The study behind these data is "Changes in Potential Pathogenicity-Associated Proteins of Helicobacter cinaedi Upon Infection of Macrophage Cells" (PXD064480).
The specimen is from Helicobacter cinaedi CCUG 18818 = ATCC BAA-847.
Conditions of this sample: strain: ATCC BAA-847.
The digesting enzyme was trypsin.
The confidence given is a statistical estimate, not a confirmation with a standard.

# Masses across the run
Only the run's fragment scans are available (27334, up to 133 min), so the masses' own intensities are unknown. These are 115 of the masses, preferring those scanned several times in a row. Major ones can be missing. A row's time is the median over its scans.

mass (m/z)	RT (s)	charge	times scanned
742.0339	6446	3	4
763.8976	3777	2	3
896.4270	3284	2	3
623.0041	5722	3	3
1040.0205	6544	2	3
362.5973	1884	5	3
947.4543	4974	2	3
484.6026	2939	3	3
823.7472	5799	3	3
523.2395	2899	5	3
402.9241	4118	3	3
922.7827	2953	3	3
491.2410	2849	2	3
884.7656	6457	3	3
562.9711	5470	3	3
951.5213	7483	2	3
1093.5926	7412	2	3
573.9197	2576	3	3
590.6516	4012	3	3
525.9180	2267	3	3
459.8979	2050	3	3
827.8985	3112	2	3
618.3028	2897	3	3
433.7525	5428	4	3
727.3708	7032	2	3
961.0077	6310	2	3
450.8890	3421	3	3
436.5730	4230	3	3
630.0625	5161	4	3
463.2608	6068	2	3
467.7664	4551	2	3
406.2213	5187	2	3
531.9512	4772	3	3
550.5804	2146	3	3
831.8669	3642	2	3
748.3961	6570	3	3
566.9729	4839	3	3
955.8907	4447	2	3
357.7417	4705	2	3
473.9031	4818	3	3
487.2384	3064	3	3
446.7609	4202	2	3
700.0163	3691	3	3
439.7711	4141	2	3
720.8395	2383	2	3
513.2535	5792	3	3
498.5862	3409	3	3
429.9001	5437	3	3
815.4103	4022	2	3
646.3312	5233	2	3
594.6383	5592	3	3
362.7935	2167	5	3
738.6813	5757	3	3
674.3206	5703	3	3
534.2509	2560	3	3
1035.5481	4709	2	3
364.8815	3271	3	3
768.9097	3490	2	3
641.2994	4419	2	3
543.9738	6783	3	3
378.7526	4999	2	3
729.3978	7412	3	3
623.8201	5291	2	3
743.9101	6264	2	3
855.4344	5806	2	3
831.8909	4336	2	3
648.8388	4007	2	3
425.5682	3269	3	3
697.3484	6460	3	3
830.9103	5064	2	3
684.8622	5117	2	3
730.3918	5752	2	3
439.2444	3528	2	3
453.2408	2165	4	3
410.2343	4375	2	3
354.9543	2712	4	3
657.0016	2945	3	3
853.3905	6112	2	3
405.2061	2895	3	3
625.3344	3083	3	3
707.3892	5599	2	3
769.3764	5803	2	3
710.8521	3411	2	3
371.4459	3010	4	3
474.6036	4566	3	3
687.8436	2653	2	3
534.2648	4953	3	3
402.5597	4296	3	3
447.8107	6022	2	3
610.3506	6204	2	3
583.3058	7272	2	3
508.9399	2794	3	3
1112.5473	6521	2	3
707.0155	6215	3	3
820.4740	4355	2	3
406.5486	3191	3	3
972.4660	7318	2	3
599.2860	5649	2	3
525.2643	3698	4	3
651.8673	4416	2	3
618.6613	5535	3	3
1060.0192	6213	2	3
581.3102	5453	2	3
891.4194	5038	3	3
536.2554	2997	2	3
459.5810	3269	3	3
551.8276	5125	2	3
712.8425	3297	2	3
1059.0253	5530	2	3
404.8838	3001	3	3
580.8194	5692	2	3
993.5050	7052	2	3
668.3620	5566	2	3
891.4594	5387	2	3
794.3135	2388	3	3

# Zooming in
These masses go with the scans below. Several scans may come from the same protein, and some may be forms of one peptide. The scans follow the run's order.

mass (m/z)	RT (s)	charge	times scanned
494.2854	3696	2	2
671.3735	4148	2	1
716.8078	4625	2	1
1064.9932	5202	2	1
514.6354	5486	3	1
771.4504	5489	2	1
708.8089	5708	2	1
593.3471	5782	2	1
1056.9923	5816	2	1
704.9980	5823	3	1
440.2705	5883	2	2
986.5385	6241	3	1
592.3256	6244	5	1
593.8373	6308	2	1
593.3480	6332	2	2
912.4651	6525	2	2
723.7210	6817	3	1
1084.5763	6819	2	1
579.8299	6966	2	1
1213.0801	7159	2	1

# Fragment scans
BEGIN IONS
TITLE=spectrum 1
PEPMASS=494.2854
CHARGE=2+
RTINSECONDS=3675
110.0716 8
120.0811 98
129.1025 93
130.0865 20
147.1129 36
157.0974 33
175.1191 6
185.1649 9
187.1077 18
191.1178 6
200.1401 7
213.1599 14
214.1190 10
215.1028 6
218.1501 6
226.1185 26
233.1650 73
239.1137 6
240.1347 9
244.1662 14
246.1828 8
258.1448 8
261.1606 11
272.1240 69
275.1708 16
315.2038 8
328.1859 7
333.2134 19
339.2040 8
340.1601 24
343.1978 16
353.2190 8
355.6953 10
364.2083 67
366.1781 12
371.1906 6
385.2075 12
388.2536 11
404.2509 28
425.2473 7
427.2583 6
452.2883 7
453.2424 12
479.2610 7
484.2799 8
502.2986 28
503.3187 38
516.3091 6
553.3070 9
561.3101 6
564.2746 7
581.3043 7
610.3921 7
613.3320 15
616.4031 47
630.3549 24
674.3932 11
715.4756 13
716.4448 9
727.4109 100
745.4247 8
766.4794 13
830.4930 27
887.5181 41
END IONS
Best match: IFPQNLGAK
Estimated confidence: 99%
From: Phosphoribosylformylglycinamidine cyclo-ligase (purM, A0AAI8QI41)
Peak labels: 147.11 y1; 218.15 y2; 275.17 y3; 388.25 y4; 502.30 y5; 630.35 y6; 727.41 y7; 364.21 y7 2+; 261.16 b2; 129.10 y1-H2O; 130.09 y1-NH3; 200.14 y2-H2O; 258.14 y3-NH3; 613.33 y6-NH3; 355.70 y7-NH3 2+; 233.17 a2; 226.12 internal PQ; 340.16 internal PQN; 453.24 internal PQNL; 581.30 internal PQNLGA; 120.08 Imm-F
Further peaks fit a co-eluting peptide: VGDVIVASVK (2+), giving 157.10 b2; 246.18 y2; 272.12 b3; 333.21 y3; 371.19 b4; 404.25 y4; 484.28 b5; 503.32 y5; 616.40 y6; 715.48 y7; 830.49 y8; 887.52 y9

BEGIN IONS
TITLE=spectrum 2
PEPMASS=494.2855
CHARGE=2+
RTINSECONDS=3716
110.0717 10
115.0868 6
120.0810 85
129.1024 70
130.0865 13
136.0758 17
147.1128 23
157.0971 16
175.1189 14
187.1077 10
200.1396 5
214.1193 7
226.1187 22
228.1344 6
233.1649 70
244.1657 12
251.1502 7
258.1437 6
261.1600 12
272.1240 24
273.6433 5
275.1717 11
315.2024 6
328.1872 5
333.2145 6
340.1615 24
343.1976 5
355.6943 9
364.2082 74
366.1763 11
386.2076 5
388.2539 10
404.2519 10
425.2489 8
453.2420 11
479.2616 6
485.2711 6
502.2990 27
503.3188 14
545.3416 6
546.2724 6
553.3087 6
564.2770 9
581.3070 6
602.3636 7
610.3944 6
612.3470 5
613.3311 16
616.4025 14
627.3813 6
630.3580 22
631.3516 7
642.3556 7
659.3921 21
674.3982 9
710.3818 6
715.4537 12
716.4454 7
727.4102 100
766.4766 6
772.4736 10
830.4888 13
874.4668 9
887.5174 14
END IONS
Same precursor as scan 1. Recurring here: that scan's b2, y1, y3, y4, y5, y6, y7 and y7 2+.
Best match: IFPQNLGAK
Estimated confidence: 99%
From: Phosphoribosylformylglycinamidine cyclo-ligase (purM, A0AAI8QI41)
Peak labels: 147.11 y1; 275.17 y3; 388.25 y4; 502.30 y5; 630.36 y6; 727.41 y7; 364.21 y7 2+; 261.16 b2; 129.10 y1-H2O; 130.09 y1-NH3; 200.14 y2-H2O; 258.14 y3-NH3; 613.33 y6-NH3; 710.38 y7-NH3; 355.69 y7-NH3 2+; 233.16 a2; 226.12 internal PQ; 228.13 internal NL; 340.16 internal PQN; 581.31 internal PQNLGA; 120.08 Imm-F

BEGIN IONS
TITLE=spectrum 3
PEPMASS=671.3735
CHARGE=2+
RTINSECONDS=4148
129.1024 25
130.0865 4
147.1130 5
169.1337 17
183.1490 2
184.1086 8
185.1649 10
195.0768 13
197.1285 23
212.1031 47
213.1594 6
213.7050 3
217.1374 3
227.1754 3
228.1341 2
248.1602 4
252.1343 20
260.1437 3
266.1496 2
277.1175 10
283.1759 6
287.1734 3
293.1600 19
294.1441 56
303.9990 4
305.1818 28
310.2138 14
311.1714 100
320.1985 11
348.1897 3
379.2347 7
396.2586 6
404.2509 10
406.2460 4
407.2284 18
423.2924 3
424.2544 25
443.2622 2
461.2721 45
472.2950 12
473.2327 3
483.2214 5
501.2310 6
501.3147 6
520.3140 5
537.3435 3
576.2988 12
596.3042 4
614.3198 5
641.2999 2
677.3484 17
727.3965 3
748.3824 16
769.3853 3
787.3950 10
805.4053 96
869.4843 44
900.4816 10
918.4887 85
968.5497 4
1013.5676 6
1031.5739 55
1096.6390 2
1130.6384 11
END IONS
Best match: NPVILGATDGVGTK
Estimated confidence: 99%
From: Phosphoribosylformylglycinamidine cyclo-ligase (purM, A0AAI8QI41)
Peak labels: 147.11 y1; 248.16 y2; 305.18 y3; 404.25 y4; 461.27 y5; 576.30 y6; 677.35 y7; 748.38 y8; 805.41 y9; 918.49 y10; 1031.57 y11; 1130.64 y12; 212.10 b2; 311.17 b3; 424.25 b4; 537.34 b5; 129.10 y1-H2O; 130.09 y1-NH3; 287.17 y3-H2O; 443.26 y5-H2O; 787.40 y9-H2O; 900.48 y10-H2O; 1013.57 y11-H2O; 195.08 b2-NH3; 293.16 b3-H2O; 294.14 b3-NH3; 406.25 b4-H2O; 407.23 b4-NH3; 520.31 b5-NH3; 184.11 a2; 283.18 a3; 396.26 a4; 169.13 internal PV-CO; 185.16 internal VI-CO; 197.13 internal PV; 213.16 internal VI; 227.18 internal IL; 310.21 internal PVI

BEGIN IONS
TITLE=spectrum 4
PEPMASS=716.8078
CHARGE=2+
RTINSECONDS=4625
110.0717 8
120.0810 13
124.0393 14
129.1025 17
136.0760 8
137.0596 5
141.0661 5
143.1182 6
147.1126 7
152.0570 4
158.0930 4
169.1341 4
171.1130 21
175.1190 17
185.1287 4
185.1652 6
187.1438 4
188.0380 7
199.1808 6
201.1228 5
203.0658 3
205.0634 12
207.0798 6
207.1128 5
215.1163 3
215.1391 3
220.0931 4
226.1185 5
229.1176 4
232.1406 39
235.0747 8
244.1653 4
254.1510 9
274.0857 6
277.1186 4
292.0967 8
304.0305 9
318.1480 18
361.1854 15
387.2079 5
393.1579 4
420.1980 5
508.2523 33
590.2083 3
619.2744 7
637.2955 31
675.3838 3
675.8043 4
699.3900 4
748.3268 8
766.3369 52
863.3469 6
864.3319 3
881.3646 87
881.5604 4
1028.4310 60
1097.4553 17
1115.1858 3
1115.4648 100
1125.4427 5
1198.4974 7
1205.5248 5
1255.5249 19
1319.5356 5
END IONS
Best match: LGM(ox)SFDEEFEGR
Estimated confidence: 99%
From: Phosphoribosylformylglycinamidine cyclo-ligase (purM, A0AAI8QI41)
Peak labels: 175.12 y1; 232.14 y2; 361.19 y3; 508.25 y4; 637.30 y5; 766.34 y6; 881.36 y7; 1028.43 y8; 1115.46 y9; 171.11 b2; 318.15 b3; 158.09 y1-NH3; 215.12 y2-NH3; 748.33 y6-H2O; 863.35 y7-H2O; 864.33 y7-NH3; 1097.46 y9-H2O; 1198.50 y10-CH4SO; 1255.52 y11-CH4SO; 254.15 b3-CH4SO; 143.12 a2; 205.06 internal GM(ox); 207.08 internal M(ox)S-CO; 235.07 internal M(ox)S; 274.09 internal GM(ox)S-H2O; 277.12 internal EF; 292.10 internal GM(ox)S; 120.08 Imm-F

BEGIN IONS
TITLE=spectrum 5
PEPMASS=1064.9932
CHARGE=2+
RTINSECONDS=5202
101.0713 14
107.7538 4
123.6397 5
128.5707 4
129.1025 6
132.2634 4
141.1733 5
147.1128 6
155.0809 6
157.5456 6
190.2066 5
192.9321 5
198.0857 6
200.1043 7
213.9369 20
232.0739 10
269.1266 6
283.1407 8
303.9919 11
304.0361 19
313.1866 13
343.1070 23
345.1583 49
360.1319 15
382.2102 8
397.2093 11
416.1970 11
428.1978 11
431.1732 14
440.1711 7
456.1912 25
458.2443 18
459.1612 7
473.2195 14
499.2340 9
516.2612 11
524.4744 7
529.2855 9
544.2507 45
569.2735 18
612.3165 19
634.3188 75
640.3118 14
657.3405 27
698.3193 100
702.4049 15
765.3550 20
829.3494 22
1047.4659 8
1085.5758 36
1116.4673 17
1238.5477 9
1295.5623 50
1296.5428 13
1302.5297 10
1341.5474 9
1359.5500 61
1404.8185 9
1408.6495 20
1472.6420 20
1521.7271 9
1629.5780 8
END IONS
Best match: IAQC(cam)ALIGGESAEMPGM(ox)YSK
Estimated confidence: 70%
Competing matches: IAQC(cam)ALIGGESAEMP(ox)GMYSK - 20%; IAQC(cam)ALIGGESAEM(ox)PGMYSK - 5%
From: Phosphoribosylformylglycinamidine cyclo-ligase (purM, A0AAI8QI41)
Peak labels (top candidate): 147.11 y1; 397.21 y3; 698.32 y6; 829.35 y7; 1116.47 y10; 1302.53 y12; 1359.55 y13; 1472.64 y14; 313.19 b3; 473.22 b4; 544.25 b5; 657.34 b6; 129.10 y1-H2O; 634.32 y6-CH4SO; 765.36 y7-CH4SO; 1295.56 y13-CH4SO; 1341.55 y13-H2O; 1408.65 y14-CH4SO; 1521.73 y15-CH4SO; 456.19 b4-NH3; 640.31 b6-NH3; 516.26 a5; 345.16 internal C(cam)AL; 360.13 internal AQC(cam); 431.17 internal AQC(cam)A; 458.24 internal C(cam)ALI; 101.07 Imm-Q

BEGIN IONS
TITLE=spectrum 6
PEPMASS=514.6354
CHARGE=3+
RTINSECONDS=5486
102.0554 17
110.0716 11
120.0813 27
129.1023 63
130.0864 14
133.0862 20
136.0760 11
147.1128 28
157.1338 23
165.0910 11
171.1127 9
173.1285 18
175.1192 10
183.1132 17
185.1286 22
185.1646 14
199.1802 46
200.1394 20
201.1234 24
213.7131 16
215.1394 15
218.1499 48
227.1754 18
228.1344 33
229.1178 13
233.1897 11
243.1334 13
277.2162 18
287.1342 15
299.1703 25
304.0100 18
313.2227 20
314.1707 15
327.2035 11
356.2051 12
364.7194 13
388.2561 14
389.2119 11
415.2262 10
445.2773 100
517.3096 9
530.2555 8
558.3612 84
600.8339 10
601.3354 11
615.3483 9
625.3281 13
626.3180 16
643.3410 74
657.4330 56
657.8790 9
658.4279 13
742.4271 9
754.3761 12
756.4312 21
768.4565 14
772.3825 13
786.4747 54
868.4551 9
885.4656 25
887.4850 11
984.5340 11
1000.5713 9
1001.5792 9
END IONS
Best match: LDKTNALEVIGGIAK
Estimated confidence: 99%
From: Phosphoribosylformylglycinamidine cyclo-ligase (purM, A0AAI8QI41)
Peak labels: 147.11 y1; 218.15 y2; 388.26 y4; 445.28 y5; 558.36 y6; 657.43 y7; 786.47 y8; 229.12 b2; 643.34 b6; 756.43 b7; 885.47 b8; 984.53 b9; 129.10 y1-H2O; 130.09 y1-NH3; 200.14 y2-H2O; 313.22 y3-H2O; 768.46 y8-H2O; 625.33 b6-H2O; 626.32 b6-NH3; 201.12 a2; 615.35 a6; 157.13 internal AL-CO; 171.11 internal IG; 185.13 internal AL; 215.14 internal LE-CO; 228.13 internal IGG; 243.13 internal LE; 287.13 internal TNA; 299.17 internal NAL; 314.17 internal ALE; 327.20 internal VIGG; 102.06 Imm-E

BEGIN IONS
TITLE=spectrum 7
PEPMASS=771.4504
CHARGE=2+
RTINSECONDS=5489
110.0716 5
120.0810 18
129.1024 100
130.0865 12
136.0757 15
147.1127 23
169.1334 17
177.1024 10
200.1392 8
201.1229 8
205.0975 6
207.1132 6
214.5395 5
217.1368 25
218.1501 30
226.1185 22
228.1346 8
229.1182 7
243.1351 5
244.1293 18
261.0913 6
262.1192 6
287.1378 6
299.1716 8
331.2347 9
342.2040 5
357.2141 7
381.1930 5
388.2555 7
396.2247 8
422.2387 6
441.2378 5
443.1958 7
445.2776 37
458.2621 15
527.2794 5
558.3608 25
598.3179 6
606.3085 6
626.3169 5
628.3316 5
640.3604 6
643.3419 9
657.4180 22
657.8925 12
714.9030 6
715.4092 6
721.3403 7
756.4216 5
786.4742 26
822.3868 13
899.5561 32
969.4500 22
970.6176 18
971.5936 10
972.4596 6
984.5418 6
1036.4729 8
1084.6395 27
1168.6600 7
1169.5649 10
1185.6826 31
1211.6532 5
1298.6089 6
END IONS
Same neutral mass as scan 6, in a different charge state and at about the same time. Recurring here: scan 6's b7, b9, y1, y2, y4, y5, y6 and y8.
Best match: LDKTNALEVIGGIAK
Estimated confidence: 99%
From: Phosphoribosylformylglycinamidine cyclo-ligase (purM, A0AAI8QI41)
Peak labels: 147.11 y1; 218.15 y2; 331.23 y3; 388.26 y4; 445.28 y5; 558.36 y6; 786.47 y8; 899.56 y9; 1084.64 y11; 1185.68 y12; 714.90 y14 2+; 229.12 b2; 357.21 b3; 458.26 b4; 643.34 b6; 756.42 b7; 984.54 b9; 1211.65 b12; 129.10 y1-H2O; 130.09 y1-NH3; 200.14 y2-H2O; 1168.66 y12-NH3; 441.24 b4-NH3; 626.32 b6-NH3; 201.12 a2; 228.13 internal IGG; 243.14 internal LE; 244.13 internal DK; 299.17 internal NAL; 342.20 internal LEV; 715.41 y14 2+ isotope

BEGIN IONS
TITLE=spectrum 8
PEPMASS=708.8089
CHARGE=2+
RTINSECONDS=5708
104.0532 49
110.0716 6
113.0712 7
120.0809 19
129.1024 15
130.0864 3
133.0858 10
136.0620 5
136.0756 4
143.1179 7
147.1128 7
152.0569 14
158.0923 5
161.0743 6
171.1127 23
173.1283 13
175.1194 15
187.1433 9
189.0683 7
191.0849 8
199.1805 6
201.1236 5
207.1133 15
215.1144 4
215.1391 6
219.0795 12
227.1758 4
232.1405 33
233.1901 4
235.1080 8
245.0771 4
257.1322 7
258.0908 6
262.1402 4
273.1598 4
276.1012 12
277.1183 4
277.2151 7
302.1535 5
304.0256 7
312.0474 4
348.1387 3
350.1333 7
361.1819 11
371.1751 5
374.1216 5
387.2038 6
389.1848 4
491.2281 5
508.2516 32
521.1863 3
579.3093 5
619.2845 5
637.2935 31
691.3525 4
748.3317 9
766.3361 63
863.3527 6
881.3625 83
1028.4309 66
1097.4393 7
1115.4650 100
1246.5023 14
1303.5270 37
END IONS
Against scan 4, the neutral mass is about 16.00 Da lighter. Shared peaks include that scan's y2, y3, y4, y5, y6, y7, y8 and y9. Moved by the same mass: that scan's b3 to 302.15.
Best match: LGMSFDEEFEGR
Estimated confidence: 99%
From: Phosphoribosylformylglycinamidine cyclo-ligase (purM, A0AAI8QI41)
Peak labels: 175.12 y1; 232.14 y2; 361.18 y3; 508.25 y4; 637.29 y5; 766.34 y6; 881.36 y7; 1028.43 y8; 1115.47 y9; 1246.50 y10; 1303.53 y11; 171.11 b2; 302.15 b3; 389.18 b4; 158.09 y1-NH3; 215.11 y2-NH3; 491.23 y4-NH3; 619.28 y5-H2O; 748.33 y6-H2O; 863.35 y7-H2O; 371.18 b4-H2O; 143.12 a2; 161.07 internal GM-CO; 189.07 internal GM; 191.08 internal MS-CO; 207.11 internal SF-CO; 219.08 internal MS; 235.11 internal SF; 245.08 internal DE; 258.09 internal GMS-H2O; 276.10 internal GMS; 277.12 internal EF; 350.13 internal SFD; 374.12 internal DEE; 521.19 internal FDEE; 104.05 Imm-M; 120.08 Imm-F

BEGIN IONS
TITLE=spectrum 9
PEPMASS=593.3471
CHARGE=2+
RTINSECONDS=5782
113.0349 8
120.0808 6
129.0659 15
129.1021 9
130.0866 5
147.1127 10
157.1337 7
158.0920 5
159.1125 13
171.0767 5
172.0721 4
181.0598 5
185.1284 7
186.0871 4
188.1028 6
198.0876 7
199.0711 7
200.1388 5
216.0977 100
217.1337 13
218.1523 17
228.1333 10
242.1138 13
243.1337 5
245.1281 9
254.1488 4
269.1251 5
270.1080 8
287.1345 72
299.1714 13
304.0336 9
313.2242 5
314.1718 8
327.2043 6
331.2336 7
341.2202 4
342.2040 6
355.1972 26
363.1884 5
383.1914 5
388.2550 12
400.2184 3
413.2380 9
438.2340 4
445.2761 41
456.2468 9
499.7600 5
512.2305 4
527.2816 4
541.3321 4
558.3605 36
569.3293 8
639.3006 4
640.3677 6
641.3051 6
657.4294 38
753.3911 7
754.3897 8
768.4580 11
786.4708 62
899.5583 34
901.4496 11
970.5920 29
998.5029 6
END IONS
Compared with scan 6, this peptide measures about 356.20 Da lighter. Recurring here: scan 6's y1, y2, y4, y5, y6, y7 and y8. Shifted by that mass: scan 6's b6 to 287.13 (b3 here), b7 to 400.22 (b4 here).
Best match: TNALEVIGGIAK
Estimated confidence: 99%
From: Phosphoribosylformylglycinamidine cyclo-ligase (purM, A0AAI8QI41)
Peak labels: 147.11 y1; 218.15 y2; 331.23 y3; 388.26 y4; 445.28 y5; 558.36 y6; 657.43 y7; 786.47 y8; 899.56 y9; 970.59 y10; 216.10 b2; 287.13 b3; 400.22 b4; 129.10 y1-H2O; 130.09 y1-NH3; 200.14 y2-H2O; 313.22 y3-H2O; 541.33 y6-NH3; 768.46 y8-H2O; 198.09 b2-H2O; 199.07 b2-NH3; 269.13 b3-H2O; 270.11 b3-NH3; 383.19 b4-NH3; 512.23 b5-NH3; 188.10 a2; 157.13 internal AL-CO; 158.09 internal NA-CO; 185.13 internal AL; 186.09 internal NA; 228.13 internal IGG; 243.13 internal LE; 299.17 internal NAL; 314.17 internal ALE; 327.20 internal VIGG; 341.22 internal IGGI; 342.20 internal LEV; 413.24 internal ALEV

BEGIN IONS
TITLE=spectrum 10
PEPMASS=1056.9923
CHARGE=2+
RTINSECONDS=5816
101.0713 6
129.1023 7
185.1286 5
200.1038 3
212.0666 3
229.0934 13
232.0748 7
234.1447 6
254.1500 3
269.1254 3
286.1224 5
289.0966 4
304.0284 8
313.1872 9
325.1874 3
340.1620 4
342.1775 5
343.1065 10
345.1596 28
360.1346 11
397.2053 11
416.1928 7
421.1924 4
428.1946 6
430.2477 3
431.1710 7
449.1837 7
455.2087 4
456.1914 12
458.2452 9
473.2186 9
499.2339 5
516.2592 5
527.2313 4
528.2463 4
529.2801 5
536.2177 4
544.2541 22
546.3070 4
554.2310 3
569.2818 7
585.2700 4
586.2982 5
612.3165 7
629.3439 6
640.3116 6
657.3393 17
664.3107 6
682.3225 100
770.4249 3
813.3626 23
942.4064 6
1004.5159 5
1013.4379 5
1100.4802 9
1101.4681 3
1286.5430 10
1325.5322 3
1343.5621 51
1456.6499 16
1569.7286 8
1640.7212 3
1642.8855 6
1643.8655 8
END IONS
Best match: IAQC(cam)ALIGGESAEMPGMYSK
Estimated confidence: 99%
From: Phosphoribosylformylglycinamidine cyclo-ligase (purM, A0AAI8QI41)
Peak labels: 234.14 y2; 397.21 y3; 528.25 y4; 585.27 y5; 682.32 y6; 813.36 y7; 942.41 y8; 1013.44 y9; 1100.48 y10; 1286.54 y12; 1343.56 y13; 1456.65 y14; 1569.73 y15; 185.13 b2; 313.19 b3; 473.22 b4; 544.25 b5; 657.34 b6; 770.42 b7; 129.10 y1-H2O; 664.31 y6-H2O; 455.21 b4-H2O; 456.19 b4-NH3; 527.23 b5-NH3; 640.31 b6-NH3; 516.26 a5; 629.34 a6; 200.10 internal AQ; 232.07 internal C(cam)A; 286.12 internal MPG; 289.10 internal QC(cam); 345.16 internal C(cam)AL; 360.13 internal AQC(cam); 431.17 internal AQC(cam)A; 449.18 internal PGMY; 458.25 internal C(cam)ALI; 536.22 internal PGMYS; 101.07 Imm-Q

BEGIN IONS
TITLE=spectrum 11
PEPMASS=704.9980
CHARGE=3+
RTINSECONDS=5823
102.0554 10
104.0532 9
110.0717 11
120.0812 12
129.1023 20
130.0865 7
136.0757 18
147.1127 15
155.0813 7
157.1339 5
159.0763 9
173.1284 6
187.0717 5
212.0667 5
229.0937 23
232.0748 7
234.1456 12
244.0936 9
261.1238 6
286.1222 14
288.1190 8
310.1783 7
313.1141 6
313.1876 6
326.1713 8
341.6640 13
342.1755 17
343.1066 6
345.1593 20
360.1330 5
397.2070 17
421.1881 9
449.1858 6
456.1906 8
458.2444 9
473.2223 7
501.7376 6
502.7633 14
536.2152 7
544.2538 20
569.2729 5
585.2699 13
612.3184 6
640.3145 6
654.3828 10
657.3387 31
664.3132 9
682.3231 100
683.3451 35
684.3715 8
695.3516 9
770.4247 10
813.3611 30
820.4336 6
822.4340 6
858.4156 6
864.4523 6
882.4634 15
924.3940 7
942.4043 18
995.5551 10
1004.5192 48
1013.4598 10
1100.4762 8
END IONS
The same neutral mass as scan 10, at another charge and at about the same time. The peaks in common include scan 10's b7, y2, y3, y5, y6, y7, y8 and y10.
Best match: IAQC(cam)ALIGGESAEMPGMYSK
Estimated confidence: 99%
From: Phosphoribosylformylglycinamidine cyclo-ligase (purM, A0AAI8QI41)
Peak labels: 147.11 y1; 234.15 y2; 397.21 y3; 585.27 y5; 682.32 y6; 341.66 y6 2+; 813.36 y7; 942.40 y8; 1100.48 y10; 313.19 b3; 473.22 b4; 544.25 b5; 657.34 b6; 770.42 b7; 129.10 y1-H2O; 130.09 y1-NH3; 664.31 y6-H2O; 924.39 y8-H2O; 456.19 b4-NH3; 640.31 b6-NH3; 157.13 a2; 155.08 internal PG; 159.08 internal SA; 187.07 internal GE; 232.07 internal C(cam)A; 244.09 internal GGE; 286.12 internal MPG; 288.12 internal ESA; 345.16 internal C(cam)AL; 360.13 internal AQC(cam); 449.19 internal PGMY; 458.24 internal C(cam)ALI; 536.22 internal PGMYS; 102.06 Imm-E; 104.05 Imm-M; 136.08 Imm-Y
Further peaks fit a co-eluting peptide: NNLKPLDSLLPSHPYIYK (3+), giving 229.09 b2; 310.18 y2; 342.18 b3; 820.43 y6; 882.46 b8; 995.56 b9; 1004.52 y8

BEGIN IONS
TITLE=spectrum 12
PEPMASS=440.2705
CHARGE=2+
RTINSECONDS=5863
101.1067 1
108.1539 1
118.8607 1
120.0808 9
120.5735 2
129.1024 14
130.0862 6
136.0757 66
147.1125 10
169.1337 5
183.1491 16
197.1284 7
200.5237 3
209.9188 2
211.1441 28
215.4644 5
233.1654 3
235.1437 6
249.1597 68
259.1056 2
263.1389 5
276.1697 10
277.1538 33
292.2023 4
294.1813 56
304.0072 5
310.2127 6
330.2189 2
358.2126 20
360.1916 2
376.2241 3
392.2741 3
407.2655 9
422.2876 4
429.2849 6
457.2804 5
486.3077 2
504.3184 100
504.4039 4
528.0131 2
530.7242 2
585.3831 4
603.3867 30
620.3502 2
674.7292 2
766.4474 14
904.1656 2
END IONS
Best match: IYVPLFK
Estimated confidence: 99%
From: Phosphoribosylformylglycinamidine cyclo-ligase (purM, A0AAI8QI41)
Peak labels: 147.11 y1; 294.18 y2; 407.27 y3; 504.32 y4; 603.39 y5; 766.45 y6; 277.15 b2; 376.22 b3; 129.10 y1-H2O; 130.09 y1-NH3; 276.17 y2-H2O; 486.31 y4-H2O; 358.21 b3-H2O; 249.16 a2; 169.13 internal VP-CO; 183.15 internal PL-CO; 197.13 internal VP; 211.14 internal PL; 235.14 internal YV-CO; 263.14 internal YV; 310.21 internal VPL; 360.19 internal YVP; 457.28 internal VPLF; 101.11 Imm-K; 120.08 Imm-F; 136.08 Imm-Y

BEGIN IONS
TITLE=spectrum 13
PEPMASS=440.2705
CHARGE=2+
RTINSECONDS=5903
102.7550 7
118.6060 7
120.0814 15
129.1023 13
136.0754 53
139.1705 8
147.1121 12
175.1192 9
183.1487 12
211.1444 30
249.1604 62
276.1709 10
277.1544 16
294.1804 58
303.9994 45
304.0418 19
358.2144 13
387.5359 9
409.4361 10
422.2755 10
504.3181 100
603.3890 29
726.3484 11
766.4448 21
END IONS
The same precursor as scan 12. Shared peaks include scan 12's b2, y1, y2, y4, y5 and y6.
Best match: IYVPLFK
Estimated confidence: 99%
From: Phosphoribosylformylglycinamidine cyclo-ligase (purM, A0AAI8QI41)
Peak labels: 147.11 y1; 294.18 y2; 504.32 y4; 603.39 y5; 766.44 y6; 277.15 b2; 129.10 y1-H2O; 276.17 y2-H2O; 358.21 b3-H2O; 249.16 a2; 183.15 internal PL-CO; 211.14 internal PL; 120.08 Imm-F; 136.08 Imm-Y

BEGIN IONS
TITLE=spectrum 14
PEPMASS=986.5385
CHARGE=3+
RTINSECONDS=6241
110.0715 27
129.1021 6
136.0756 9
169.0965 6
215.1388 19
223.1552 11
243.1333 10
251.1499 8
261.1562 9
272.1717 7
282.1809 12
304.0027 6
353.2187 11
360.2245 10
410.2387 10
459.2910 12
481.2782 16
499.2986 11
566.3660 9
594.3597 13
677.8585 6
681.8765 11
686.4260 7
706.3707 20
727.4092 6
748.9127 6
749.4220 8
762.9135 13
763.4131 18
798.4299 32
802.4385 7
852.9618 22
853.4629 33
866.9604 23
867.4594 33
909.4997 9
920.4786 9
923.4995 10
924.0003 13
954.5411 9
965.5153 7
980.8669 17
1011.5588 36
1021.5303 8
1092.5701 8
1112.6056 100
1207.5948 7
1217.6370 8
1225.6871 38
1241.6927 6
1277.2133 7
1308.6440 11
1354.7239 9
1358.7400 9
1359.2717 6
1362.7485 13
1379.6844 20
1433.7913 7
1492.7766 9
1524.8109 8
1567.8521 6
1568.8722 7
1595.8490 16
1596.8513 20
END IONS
Best match: EIYASSLRPSLHGLAHITGGGIVENLPR
Estimated confidence: 98%
From: Phosphoribosylformylglycinamidine cyclo-ligase (purM, A0AAI8QI41)
Peak labels: 272.17 y2; 499.30 y4; 727.41 y6; 954.54 y9; 1011.56 y10; 1112.61 y11; 1225.69 y12; 1362.75 y13; 681.88 y13 2+; 1433.79 y14; 243.13 b2; 920.48 b8; 1354.72 b12; 677.86 b12 2+; 706.37 b13 2+; 1524.81 b14; 762.91 b14 2+; 1595.85 b15; 798.43 b15 2+; 866.96 b16 2+; 923.50 b17 2+; 965.52 b18-NH3 2+; 215.14 a2; 1567.85 a15; 980.87 parent-NH3 3+; 223.16 internal LH-CO; 251.15 internal LH; 110.07 Imm-H; 136.08 Imm-Y; 763.41 b14 2+ isotope; 867.46 b16 2+ isotope; 924.00 b17 2+ isotope; 1596.85 b15 isotope

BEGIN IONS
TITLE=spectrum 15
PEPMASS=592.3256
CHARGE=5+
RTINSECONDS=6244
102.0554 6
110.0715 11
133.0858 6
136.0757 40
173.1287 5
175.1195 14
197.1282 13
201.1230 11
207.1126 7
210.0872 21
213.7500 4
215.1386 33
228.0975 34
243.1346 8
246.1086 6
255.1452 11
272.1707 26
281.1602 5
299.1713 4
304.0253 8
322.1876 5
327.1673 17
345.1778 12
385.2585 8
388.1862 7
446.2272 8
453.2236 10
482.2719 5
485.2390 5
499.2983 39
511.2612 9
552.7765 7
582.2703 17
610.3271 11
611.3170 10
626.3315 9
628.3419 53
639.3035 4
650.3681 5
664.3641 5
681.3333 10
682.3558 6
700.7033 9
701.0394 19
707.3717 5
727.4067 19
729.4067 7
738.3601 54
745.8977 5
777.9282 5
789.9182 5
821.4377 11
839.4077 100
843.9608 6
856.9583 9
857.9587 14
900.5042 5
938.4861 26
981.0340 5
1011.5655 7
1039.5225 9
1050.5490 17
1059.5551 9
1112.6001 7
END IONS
The same neutral mass as scan 14, at another charge and at about the same time. The peaks in common include that scan's b2, y2, y4, y6, y10 and y11.
Best match: EIYASSLRPSLHGLAHITGGGIVENLPR
Estimated confidence: 90%
From: Phosphoribosylformylglycinamidine cyclo-ligase (purM, A0AAI8QI41)
Peak labels: 175.12 y1; 272.17 y2; 385.26 y3; 499.30 y4; 628.34 y5; 727.41 y6; 1011.57 y10; 1112.60 y11; 243.13 b2; 1059.56 b21 2+; 255.15 y2-NH3; 482.27 y4-NH3; 610.33 y5-H2O; 611.32 y5-NH3; 388.19 b3-H2O; 789.92 b15-NH3 2+; 857.96 b16-H2O 2+; 1050.55 b21-H2O 2+; 102.06 a1; 215.14 a2; 173.13 internal SL-CO; 201.12 internal SL; 228.10 internal ASS-H2O; 246.11 internal ASS; 322.19 internal LAH; 110.07 Imm-H; 136.08 Imm-Y

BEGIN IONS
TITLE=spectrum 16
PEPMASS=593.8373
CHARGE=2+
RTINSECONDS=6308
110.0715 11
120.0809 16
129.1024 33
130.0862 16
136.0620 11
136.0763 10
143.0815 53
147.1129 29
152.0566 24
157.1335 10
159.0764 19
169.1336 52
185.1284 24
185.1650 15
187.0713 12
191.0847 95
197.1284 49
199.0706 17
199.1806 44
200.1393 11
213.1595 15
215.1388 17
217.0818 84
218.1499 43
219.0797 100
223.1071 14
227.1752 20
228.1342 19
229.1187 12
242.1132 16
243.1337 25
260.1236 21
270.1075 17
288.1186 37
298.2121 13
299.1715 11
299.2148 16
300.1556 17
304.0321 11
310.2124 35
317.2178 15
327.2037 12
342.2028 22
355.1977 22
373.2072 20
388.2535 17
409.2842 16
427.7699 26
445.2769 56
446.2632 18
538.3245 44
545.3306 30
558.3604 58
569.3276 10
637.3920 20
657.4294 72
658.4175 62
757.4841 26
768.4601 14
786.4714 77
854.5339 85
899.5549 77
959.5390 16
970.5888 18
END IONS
Compared with scan 9, the neutral mass is about 0.98 Da heavier. Shared peaks include scan 9's y2, y4, y5, y6, y7, y8, y9 and y10. Shifted by that mass: scan 9's b2 to 217.08, b3 to 288.12.
Best match: TN(deam)ALEVIGGIAK
Estimated confidence: 98%
From: Phosphoribosylformylglycinamidine cyclo-ligase (purM, A0AAI8QI41)
Peak labels: 147.11 y1; 218.15 y2; 388.25 y4; 445.28 y5; 558.36 y6; 657.43 y7; 786.47 y8; 899.55 y9; 970.59 y10; 217.08 b2; 288.12 b3; 129.10 y1-H2O; 130.09 y1-NH3; 200.14 y2-H2O; 768.46 y8-H2O; 199.07 b2-H2O; 270.11 b3-H2O; 260.12 a3; 228.13 internal IGG; 299.17 internal GGIA; 300.16 internal N(deam)AL; 327.20 internal VIGG; 342.20 internal LEV

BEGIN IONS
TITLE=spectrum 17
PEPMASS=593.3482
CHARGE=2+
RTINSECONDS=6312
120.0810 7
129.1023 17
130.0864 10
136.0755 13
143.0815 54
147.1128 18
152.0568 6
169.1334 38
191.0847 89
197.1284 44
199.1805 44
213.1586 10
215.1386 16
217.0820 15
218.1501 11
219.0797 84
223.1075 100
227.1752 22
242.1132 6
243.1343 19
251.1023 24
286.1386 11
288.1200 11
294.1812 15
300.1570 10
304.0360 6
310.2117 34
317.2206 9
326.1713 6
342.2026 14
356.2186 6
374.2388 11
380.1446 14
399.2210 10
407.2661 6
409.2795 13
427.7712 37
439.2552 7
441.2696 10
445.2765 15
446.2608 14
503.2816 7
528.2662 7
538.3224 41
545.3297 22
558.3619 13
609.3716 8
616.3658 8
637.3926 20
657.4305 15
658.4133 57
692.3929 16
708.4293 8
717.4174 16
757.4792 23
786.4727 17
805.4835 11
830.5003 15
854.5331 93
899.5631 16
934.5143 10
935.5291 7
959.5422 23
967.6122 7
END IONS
Same precursor as scan 9, but 9 min later. Shared peaks include that scan's y1, y2, y5, y6, y7, y8 and y9.
Best match: TNALEVIGGIAK
Estimated confidence: 90%
From: Phosphoribosylformylglycinamidine cyclo-ligase (purM, A0AAI8QI41)
Peak labels: 147.11 y1; 218.15 y2; 445.28 y5; 558.36 y6; 657.43 y7; 786.47 y8; 899.56 y9; 129.10 y1-H2O; 130.09 y1-NH3

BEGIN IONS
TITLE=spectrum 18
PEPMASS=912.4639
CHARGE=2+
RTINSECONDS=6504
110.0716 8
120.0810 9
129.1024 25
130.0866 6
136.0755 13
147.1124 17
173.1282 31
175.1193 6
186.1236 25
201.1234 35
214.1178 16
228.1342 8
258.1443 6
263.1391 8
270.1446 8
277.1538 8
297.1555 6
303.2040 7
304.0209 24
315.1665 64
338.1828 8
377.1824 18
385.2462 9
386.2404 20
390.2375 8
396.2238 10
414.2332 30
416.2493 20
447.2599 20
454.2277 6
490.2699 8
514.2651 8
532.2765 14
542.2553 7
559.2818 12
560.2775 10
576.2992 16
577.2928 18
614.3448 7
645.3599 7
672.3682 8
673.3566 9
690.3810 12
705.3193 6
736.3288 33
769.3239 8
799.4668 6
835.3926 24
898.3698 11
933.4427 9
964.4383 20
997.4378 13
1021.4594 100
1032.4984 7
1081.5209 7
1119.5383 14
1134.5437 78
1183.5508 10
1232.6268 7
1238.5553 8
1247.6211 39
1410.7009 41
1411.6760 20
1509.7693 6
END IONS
Best match: SLNVYIIGEVC(cam)EGSGVK
Estimated confidence: 99%
From: Phosphoribosylformylglycinamidine cyclo-ligase (purM, A0AAI8QI41)
Peak labels: 147.11 y1; 303.20 y3; 390.24 y4; 447.26 y5; 576.30 y6; 736.33 y7; 835.39 y8; 964.44 y9; 1021.46 y10; 1134.54 y11; 1247.62 y12; 1410.70 y13; 1509.77 y14; 201.12 b2; 315.17 b3; 414.23 b4; 577.29 b5; 690.38 b6; 129.10 y1-H2O; 130.09 y1-NH3; 297.16 b3-H2O; 396.22 b4-H2O; 559.28 b5-H2O; 560.28 b5-NH3; 672.37 b6-H2O; 673.36 b6-NH3; 173.13 a2; 386.24 a4; 186.12 internal NV-CO; 214.12 internal NV; 228.13 internal LN; 263.14 internal VY; 277.15 internal YI; 377.18 internal NVY; 136.08 Imm-Y

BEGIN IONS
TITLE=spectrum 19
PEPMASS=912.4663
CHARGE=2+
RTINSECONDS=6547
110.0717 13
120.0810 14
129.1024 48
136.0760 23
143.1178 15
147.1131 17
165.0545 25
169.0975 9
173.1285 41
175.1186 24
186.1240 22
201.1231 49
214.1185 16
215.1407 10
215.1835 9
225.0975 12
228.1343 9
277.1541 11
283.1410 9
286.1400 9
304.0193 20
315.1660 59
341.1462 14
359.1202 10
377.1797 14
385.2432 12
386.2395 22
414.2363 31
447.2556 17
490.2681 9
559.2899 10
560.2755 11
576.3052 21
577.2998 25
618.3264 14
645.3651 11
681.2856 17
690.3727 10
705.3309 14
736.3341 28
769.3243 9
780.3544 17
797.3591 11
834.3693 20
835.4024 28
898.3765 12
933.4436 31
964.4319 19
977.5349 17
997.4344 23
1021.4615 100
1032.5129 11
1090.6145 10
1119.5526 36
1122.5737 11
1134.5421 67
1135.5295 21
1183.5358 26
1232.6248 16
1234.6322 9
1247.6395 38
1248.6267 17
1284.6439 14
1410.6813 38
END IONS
Same precursor as scan 18. Recurring here: scan 18's y6, y7, y8, y9, y10, y11, y12 and y13.
Best match: SLNVYIIGEVC(cam)EGSGVK
Estimated confidence: 99%
From: Phosphoribosylformylglycinamidine cyclo-ligase (purM, A0AAI8QI41)
Peak labels: 147.11 y1; 447.26 y5; 576.31 y6; 736.33 y7; 835.40 y8; 964.43 y9; 1021.46 y10; 1134.54 y11; 1247.64 y12; 1410.68 y13; 201.12 b2; 315.17 b3; 414.24 b4; 577.30 b5; 690.37 b6; 1248.63 b11; 129.10 y1-H2O; 559.29 b5-H2O; 560.28 b5-NH3; 173.13 a2; 386.24 a4; 186.12 internal NV-CO; 214.12 internal NV; 228.13 internal LN; 277.15 internal YI; 286.14 internal GEV; 377.18 internal NVY; 490.27 internal LNVY; 136.08 Imm-Y
Further peaks fit a co-eluting peptide: GINDELSVVEGM(ox)QFDR (2+), giving 175.12 y1; 769.32 y6; 898.38 y7; 997.43 y8; 1183.54 y10

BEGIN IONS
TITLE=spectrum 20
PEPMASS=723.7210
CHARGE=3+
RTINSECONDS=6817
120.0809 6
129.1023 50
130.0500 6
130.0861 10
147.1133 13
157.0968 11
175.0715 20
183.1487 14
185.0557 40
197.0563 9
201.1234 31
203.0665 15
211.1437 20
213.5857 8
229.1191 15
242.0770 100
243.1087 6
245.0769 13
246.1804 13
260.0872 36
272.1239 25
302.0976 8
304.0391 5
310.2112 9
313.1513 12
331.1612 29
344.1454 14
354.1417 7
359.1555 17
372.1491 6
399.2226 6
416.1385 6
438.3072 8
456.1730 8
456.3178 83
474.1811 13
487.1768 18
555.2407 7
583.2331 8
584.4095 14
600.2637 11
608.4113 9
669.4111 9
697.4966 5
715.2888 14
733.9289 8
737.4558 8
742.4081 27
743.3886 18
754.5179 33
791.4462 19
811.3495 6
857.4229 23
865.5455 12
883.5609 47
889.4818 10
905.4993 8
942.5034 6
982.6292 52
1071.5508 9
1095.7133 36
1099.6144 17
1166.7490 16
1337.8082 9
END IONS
Best match: DSGVDIDEGNALVEGLKPLVK at M+1
Estimated confidence: 99%
From: Phosphoribosylformylglycinamidine cyclo-ligase (purM, A0AAI8QI41)
Peak labels: 147.11 y1; 246.18 y2; 456.32 y4; 584.41 y5; 697.50 y6; 754.52 y7; 883.56 y8; 982.63 y9; 1095.71 y10; 1166.75 y11; 1337.81 y13; 669.41 y13 2+; 733.93 y14 2+; 791.45 y15 2+; 905.50 y17 2+; 203.07 b2; 260.09 b3; 359.16 b4; 474.18 b5; 129.10 y1-H2O; 130.09 y1-NH3; 438.31 y4-H2O; 865.55 y8-H2O; 185.06 b2-H2O; 242.08 b3-H2O; 456.17 b5-H2O; 175.07 a2; 331.16 a4; 157.10 internal GV; 183.15 internal PL-CO; 201.12 internal DI-CO; 211.14 internal PL; 229.12 internal DI; 243.11 internal GNA; 245.08 internal DE; 272.12 internal GVD; 302.10 internal DEG; 310.21 internal PLV; 344.15 internal DID; 372.15 internal EGNA; 399.22 internal LVEG; 416.14 internal DEGN

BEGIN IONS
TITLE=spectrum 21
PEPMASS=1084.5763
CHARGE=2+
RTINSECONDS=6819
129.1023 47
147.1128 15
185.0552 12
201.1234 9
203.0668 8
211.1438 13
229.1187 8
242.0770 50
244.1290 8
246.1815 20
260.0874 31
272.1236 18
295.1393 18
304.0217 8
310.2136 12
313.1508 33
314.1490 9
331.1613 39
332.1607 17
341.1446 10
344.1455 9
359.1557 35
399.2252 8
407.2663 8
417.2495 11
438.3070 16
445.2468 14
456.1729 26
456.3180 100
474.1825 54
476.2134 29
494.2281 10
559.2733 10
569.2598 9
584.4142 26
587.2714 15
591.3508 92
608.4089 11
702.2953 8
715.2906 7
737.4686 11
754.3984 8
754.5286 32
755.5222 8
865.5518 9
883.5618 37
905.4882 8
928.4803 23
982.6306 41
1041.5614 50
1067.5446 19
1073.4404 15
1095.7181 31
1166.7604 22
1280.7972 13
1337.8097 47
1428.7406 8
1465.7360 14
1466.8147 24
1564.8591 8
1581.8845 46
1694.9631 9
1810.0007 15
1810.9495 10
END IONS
Best match: DSGVDIDEGNALVEGLKPLVK
Estimated confidence: 99%
From: Phosphoribosylformylglycinamidine cyclo-ligase (purM, A0AAI8QI41)
Peak labels: 147.11 y1; 246.18 y2; 456.32 y4; 584.41 y5; 883.56 y8; 982.63 y9; 1095.72 y10; 1166.76 y11; 1280.80 y12; 1337.81 y13; 1581.88 y15; 1694.96 y16; 1810.00 y17; 203.07 b2; 260.09 b3; 359.16 b4; 474.18 b5; 587.27 b6; 702.30 b7; 1073.44 b11; 129.10 y1-H2O; 438.31 y4-H2O; 865.55 y8-H2O; 1564.86 y15-NH3; 185.06 b2-H2O; 242.08 b3-H2O; 341.14 b4-H2O; 456.17 b5-H2O; 569.26 b6-H2O; 331.16 a4; 559.27 a6; 201.12 internal DI-CO; 211.14 internal PL; 229.12 internal DI; 244.13 internal SGV; 272.12 internal GVD; 310.21 internal PLV; 344.15 internal DID; 399.23 internal LVEG

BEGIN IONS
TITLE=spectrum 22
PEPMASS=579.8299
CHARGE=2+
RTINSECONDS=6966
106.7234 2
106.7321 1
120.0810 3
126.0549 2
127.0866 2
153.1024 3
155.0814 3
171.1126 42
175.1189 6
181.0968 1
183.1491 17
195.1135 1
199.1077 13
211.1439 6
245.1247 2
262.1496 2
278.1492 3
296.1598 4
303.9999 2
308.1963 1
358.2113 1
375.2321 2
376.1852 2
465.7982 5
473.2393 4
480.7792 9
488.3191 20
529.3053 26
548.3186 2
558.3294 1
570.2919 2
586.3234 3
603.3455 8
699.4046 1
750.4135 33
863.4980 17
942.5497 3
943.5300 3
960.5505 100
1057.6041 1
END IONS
Best match: TPPIFDLLSR
Estimated confidence: 99%
From: Phosphoribosylformylglycinamidine cyclo-ligase (purM, A0AAI8QI41)
Peak labels: 175.12 y1; 262.15 y2; 375.23 y3; 488.32 y4; 603.35 y5; 750.41 y6; 863.50 y7; 960.55 y8; 480.78 y8 2+; 1057.60 y9; 529.31 y9 2+; 199.11 b2; 296.16 b3; 245.12 y2-NH3; 358.21 y3-NH3; 586.32 y5-NH3; 943.53 y8-NH3; 181.10 b2-H2O; 278.15 b3-H2O; 171.11 a2; 183.15 internal PI-CO; 195.11 internal PP; 211.14 internal PI; 308.20 internal PPI; 376.19 internal IFD; 473.24 internal PIFD; 570.29 internal PPIFD; 699.40 internal PIFDLL; 120.08 Imm-F

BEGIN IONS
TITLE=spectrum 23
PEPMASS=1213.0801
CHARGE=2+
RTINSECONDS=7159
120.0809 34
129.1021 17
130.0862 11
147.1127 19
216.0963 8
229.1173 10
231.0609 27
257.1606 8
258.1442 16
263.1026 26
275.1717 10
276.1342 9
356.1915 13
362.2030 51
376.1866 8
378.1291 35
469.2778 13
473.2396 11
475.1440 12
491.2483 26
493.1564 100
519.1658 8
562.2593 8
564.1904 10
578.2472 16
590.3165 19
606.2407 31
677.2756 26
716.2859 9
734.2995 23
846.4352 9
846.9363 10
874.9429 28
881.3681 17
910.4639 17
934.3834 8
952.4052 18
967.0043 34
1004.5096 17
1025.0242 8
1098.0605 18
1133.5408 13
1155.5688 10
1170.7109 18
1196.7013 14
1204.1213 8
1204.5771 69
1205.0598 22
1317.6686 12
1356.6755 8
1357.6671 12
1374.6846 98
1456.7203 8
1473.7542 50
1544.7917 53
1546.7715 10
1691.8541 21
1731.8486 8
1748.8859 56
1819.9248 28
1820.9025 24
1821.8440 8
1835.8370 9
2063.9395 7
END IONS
Best match: DDFDLAGFAVGIAEREEVESQK
Estimated confidence: 99%
From: Phosphoribosylformylglycinamidine cyclo-ligase (purM, A0AAI8QI41)
Peak labels: 147.11 y1; 275.17 y2; 362.20 y3; 491.25 y4; 590.32 y5; 1004.51 y8; 1133.54 y9; 1204.58 y10; 1317.67 y11; 1374.68 y12; 1473.75 y13; 1544.79 y14; 1691.85 y15; 846.44 y15 2+; 1748.89 y16; 874.94 y16 2+; 1819.92 y17; 910.46 y17 2+; 967.00 y18 2+; 1098.06 y20 2+; 1155.57 y21 2+; 231.06 b2; 378.13 b3; 493.16 b4; 606.24 b5; 677.28 b6; 734.30 b7; 881.37 b8; 952.41 b9; 1835.84 b17; 2063.94 b19; 129.10 y1-H2O; 130.09 y1-NH3; 257.16 y2-H2O; 258.14 y2-NH3; 473.24 y4-H2O; 1356.68 y12-H2O; 1357.67 y12-NH3; 1456.72 y13-NH3; 1731.85 y16-NH3; 475.14 b4-H2O; 716.29 b7-H2O; 934.38 b9-H2O; 578.25 a5; 216.10 internal SQ; 229.12 internal DL; 263.10 internal DF; 276.13 internal AGF; 376.19 internal FDL; 120.08 Imm-F; 846.94 y15 2+ isotope

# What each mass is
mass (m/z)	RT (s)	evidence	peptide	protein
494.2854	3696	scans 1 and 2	IFPQNLGAK	purM
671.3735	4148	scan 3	NPVILGATDGVGTK	purM
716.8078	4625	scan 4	LGM(ox)SFDEEFEGR	purM
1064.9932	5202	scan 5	IAQC(cam)ALIGGESAEMPGM(ox)YSK (site uncertain)	purM
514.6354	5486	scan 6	LDKTNALEVIGGIAK	purM
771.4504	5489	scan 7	LDKTNALEVIGGIAK	purM
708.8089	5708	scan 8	LGMSFDEEFEGR	purM
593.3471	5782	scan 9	TNALEVIGGIAK	purM
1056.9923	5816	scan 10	IAQC(cam)ALIGGESAEMPGMYSK	purM
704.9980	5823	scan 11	IAQC(cam)ALIGGESAEMPGMYSK	purM
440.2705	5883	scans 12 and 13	IYVPLFK	purM
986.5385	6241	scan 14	EIYASSLRPSLHGLAHITGGGIVENLPR	purM
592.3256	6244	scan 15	EIYASSLRPSLHGLAHITGGGIVENLPR	purM
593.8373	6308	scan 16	TN(deam)ALEVIGGIAK	purM
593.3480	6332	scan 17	TNALEVIGGIAK	purM
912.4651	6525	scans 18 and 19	SLNVYIIGEVC(cam)EGSGVK	purM
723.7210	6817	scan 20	DSGVDIDEGNALVEGLKPLVK at M+1	purM
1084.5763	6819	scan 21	DSGVDIDEGNALVEGLKPLVK	purM
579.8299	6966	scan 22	TPPIFDLLSR	purM
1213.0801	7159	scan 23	DDFDLAGFAVGIAEREEVESQK	purM

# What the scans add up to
- Scans 1, 2, 3, 4, 5, 6, 7, 8, 9, 10, 11, 12, 13, 14, 15, 16, 17, 18, 19, 20, 21, 22 and 23: 12 peptides of Phosphoribosylformylglycinamidine cyclo-ligase (purM, A0AAI8QI41). These scans cover residues 6-26, 52-65, 109-123, 127-168, 199-210, 222-265, 273-282 and 317-333 of its 335 residues.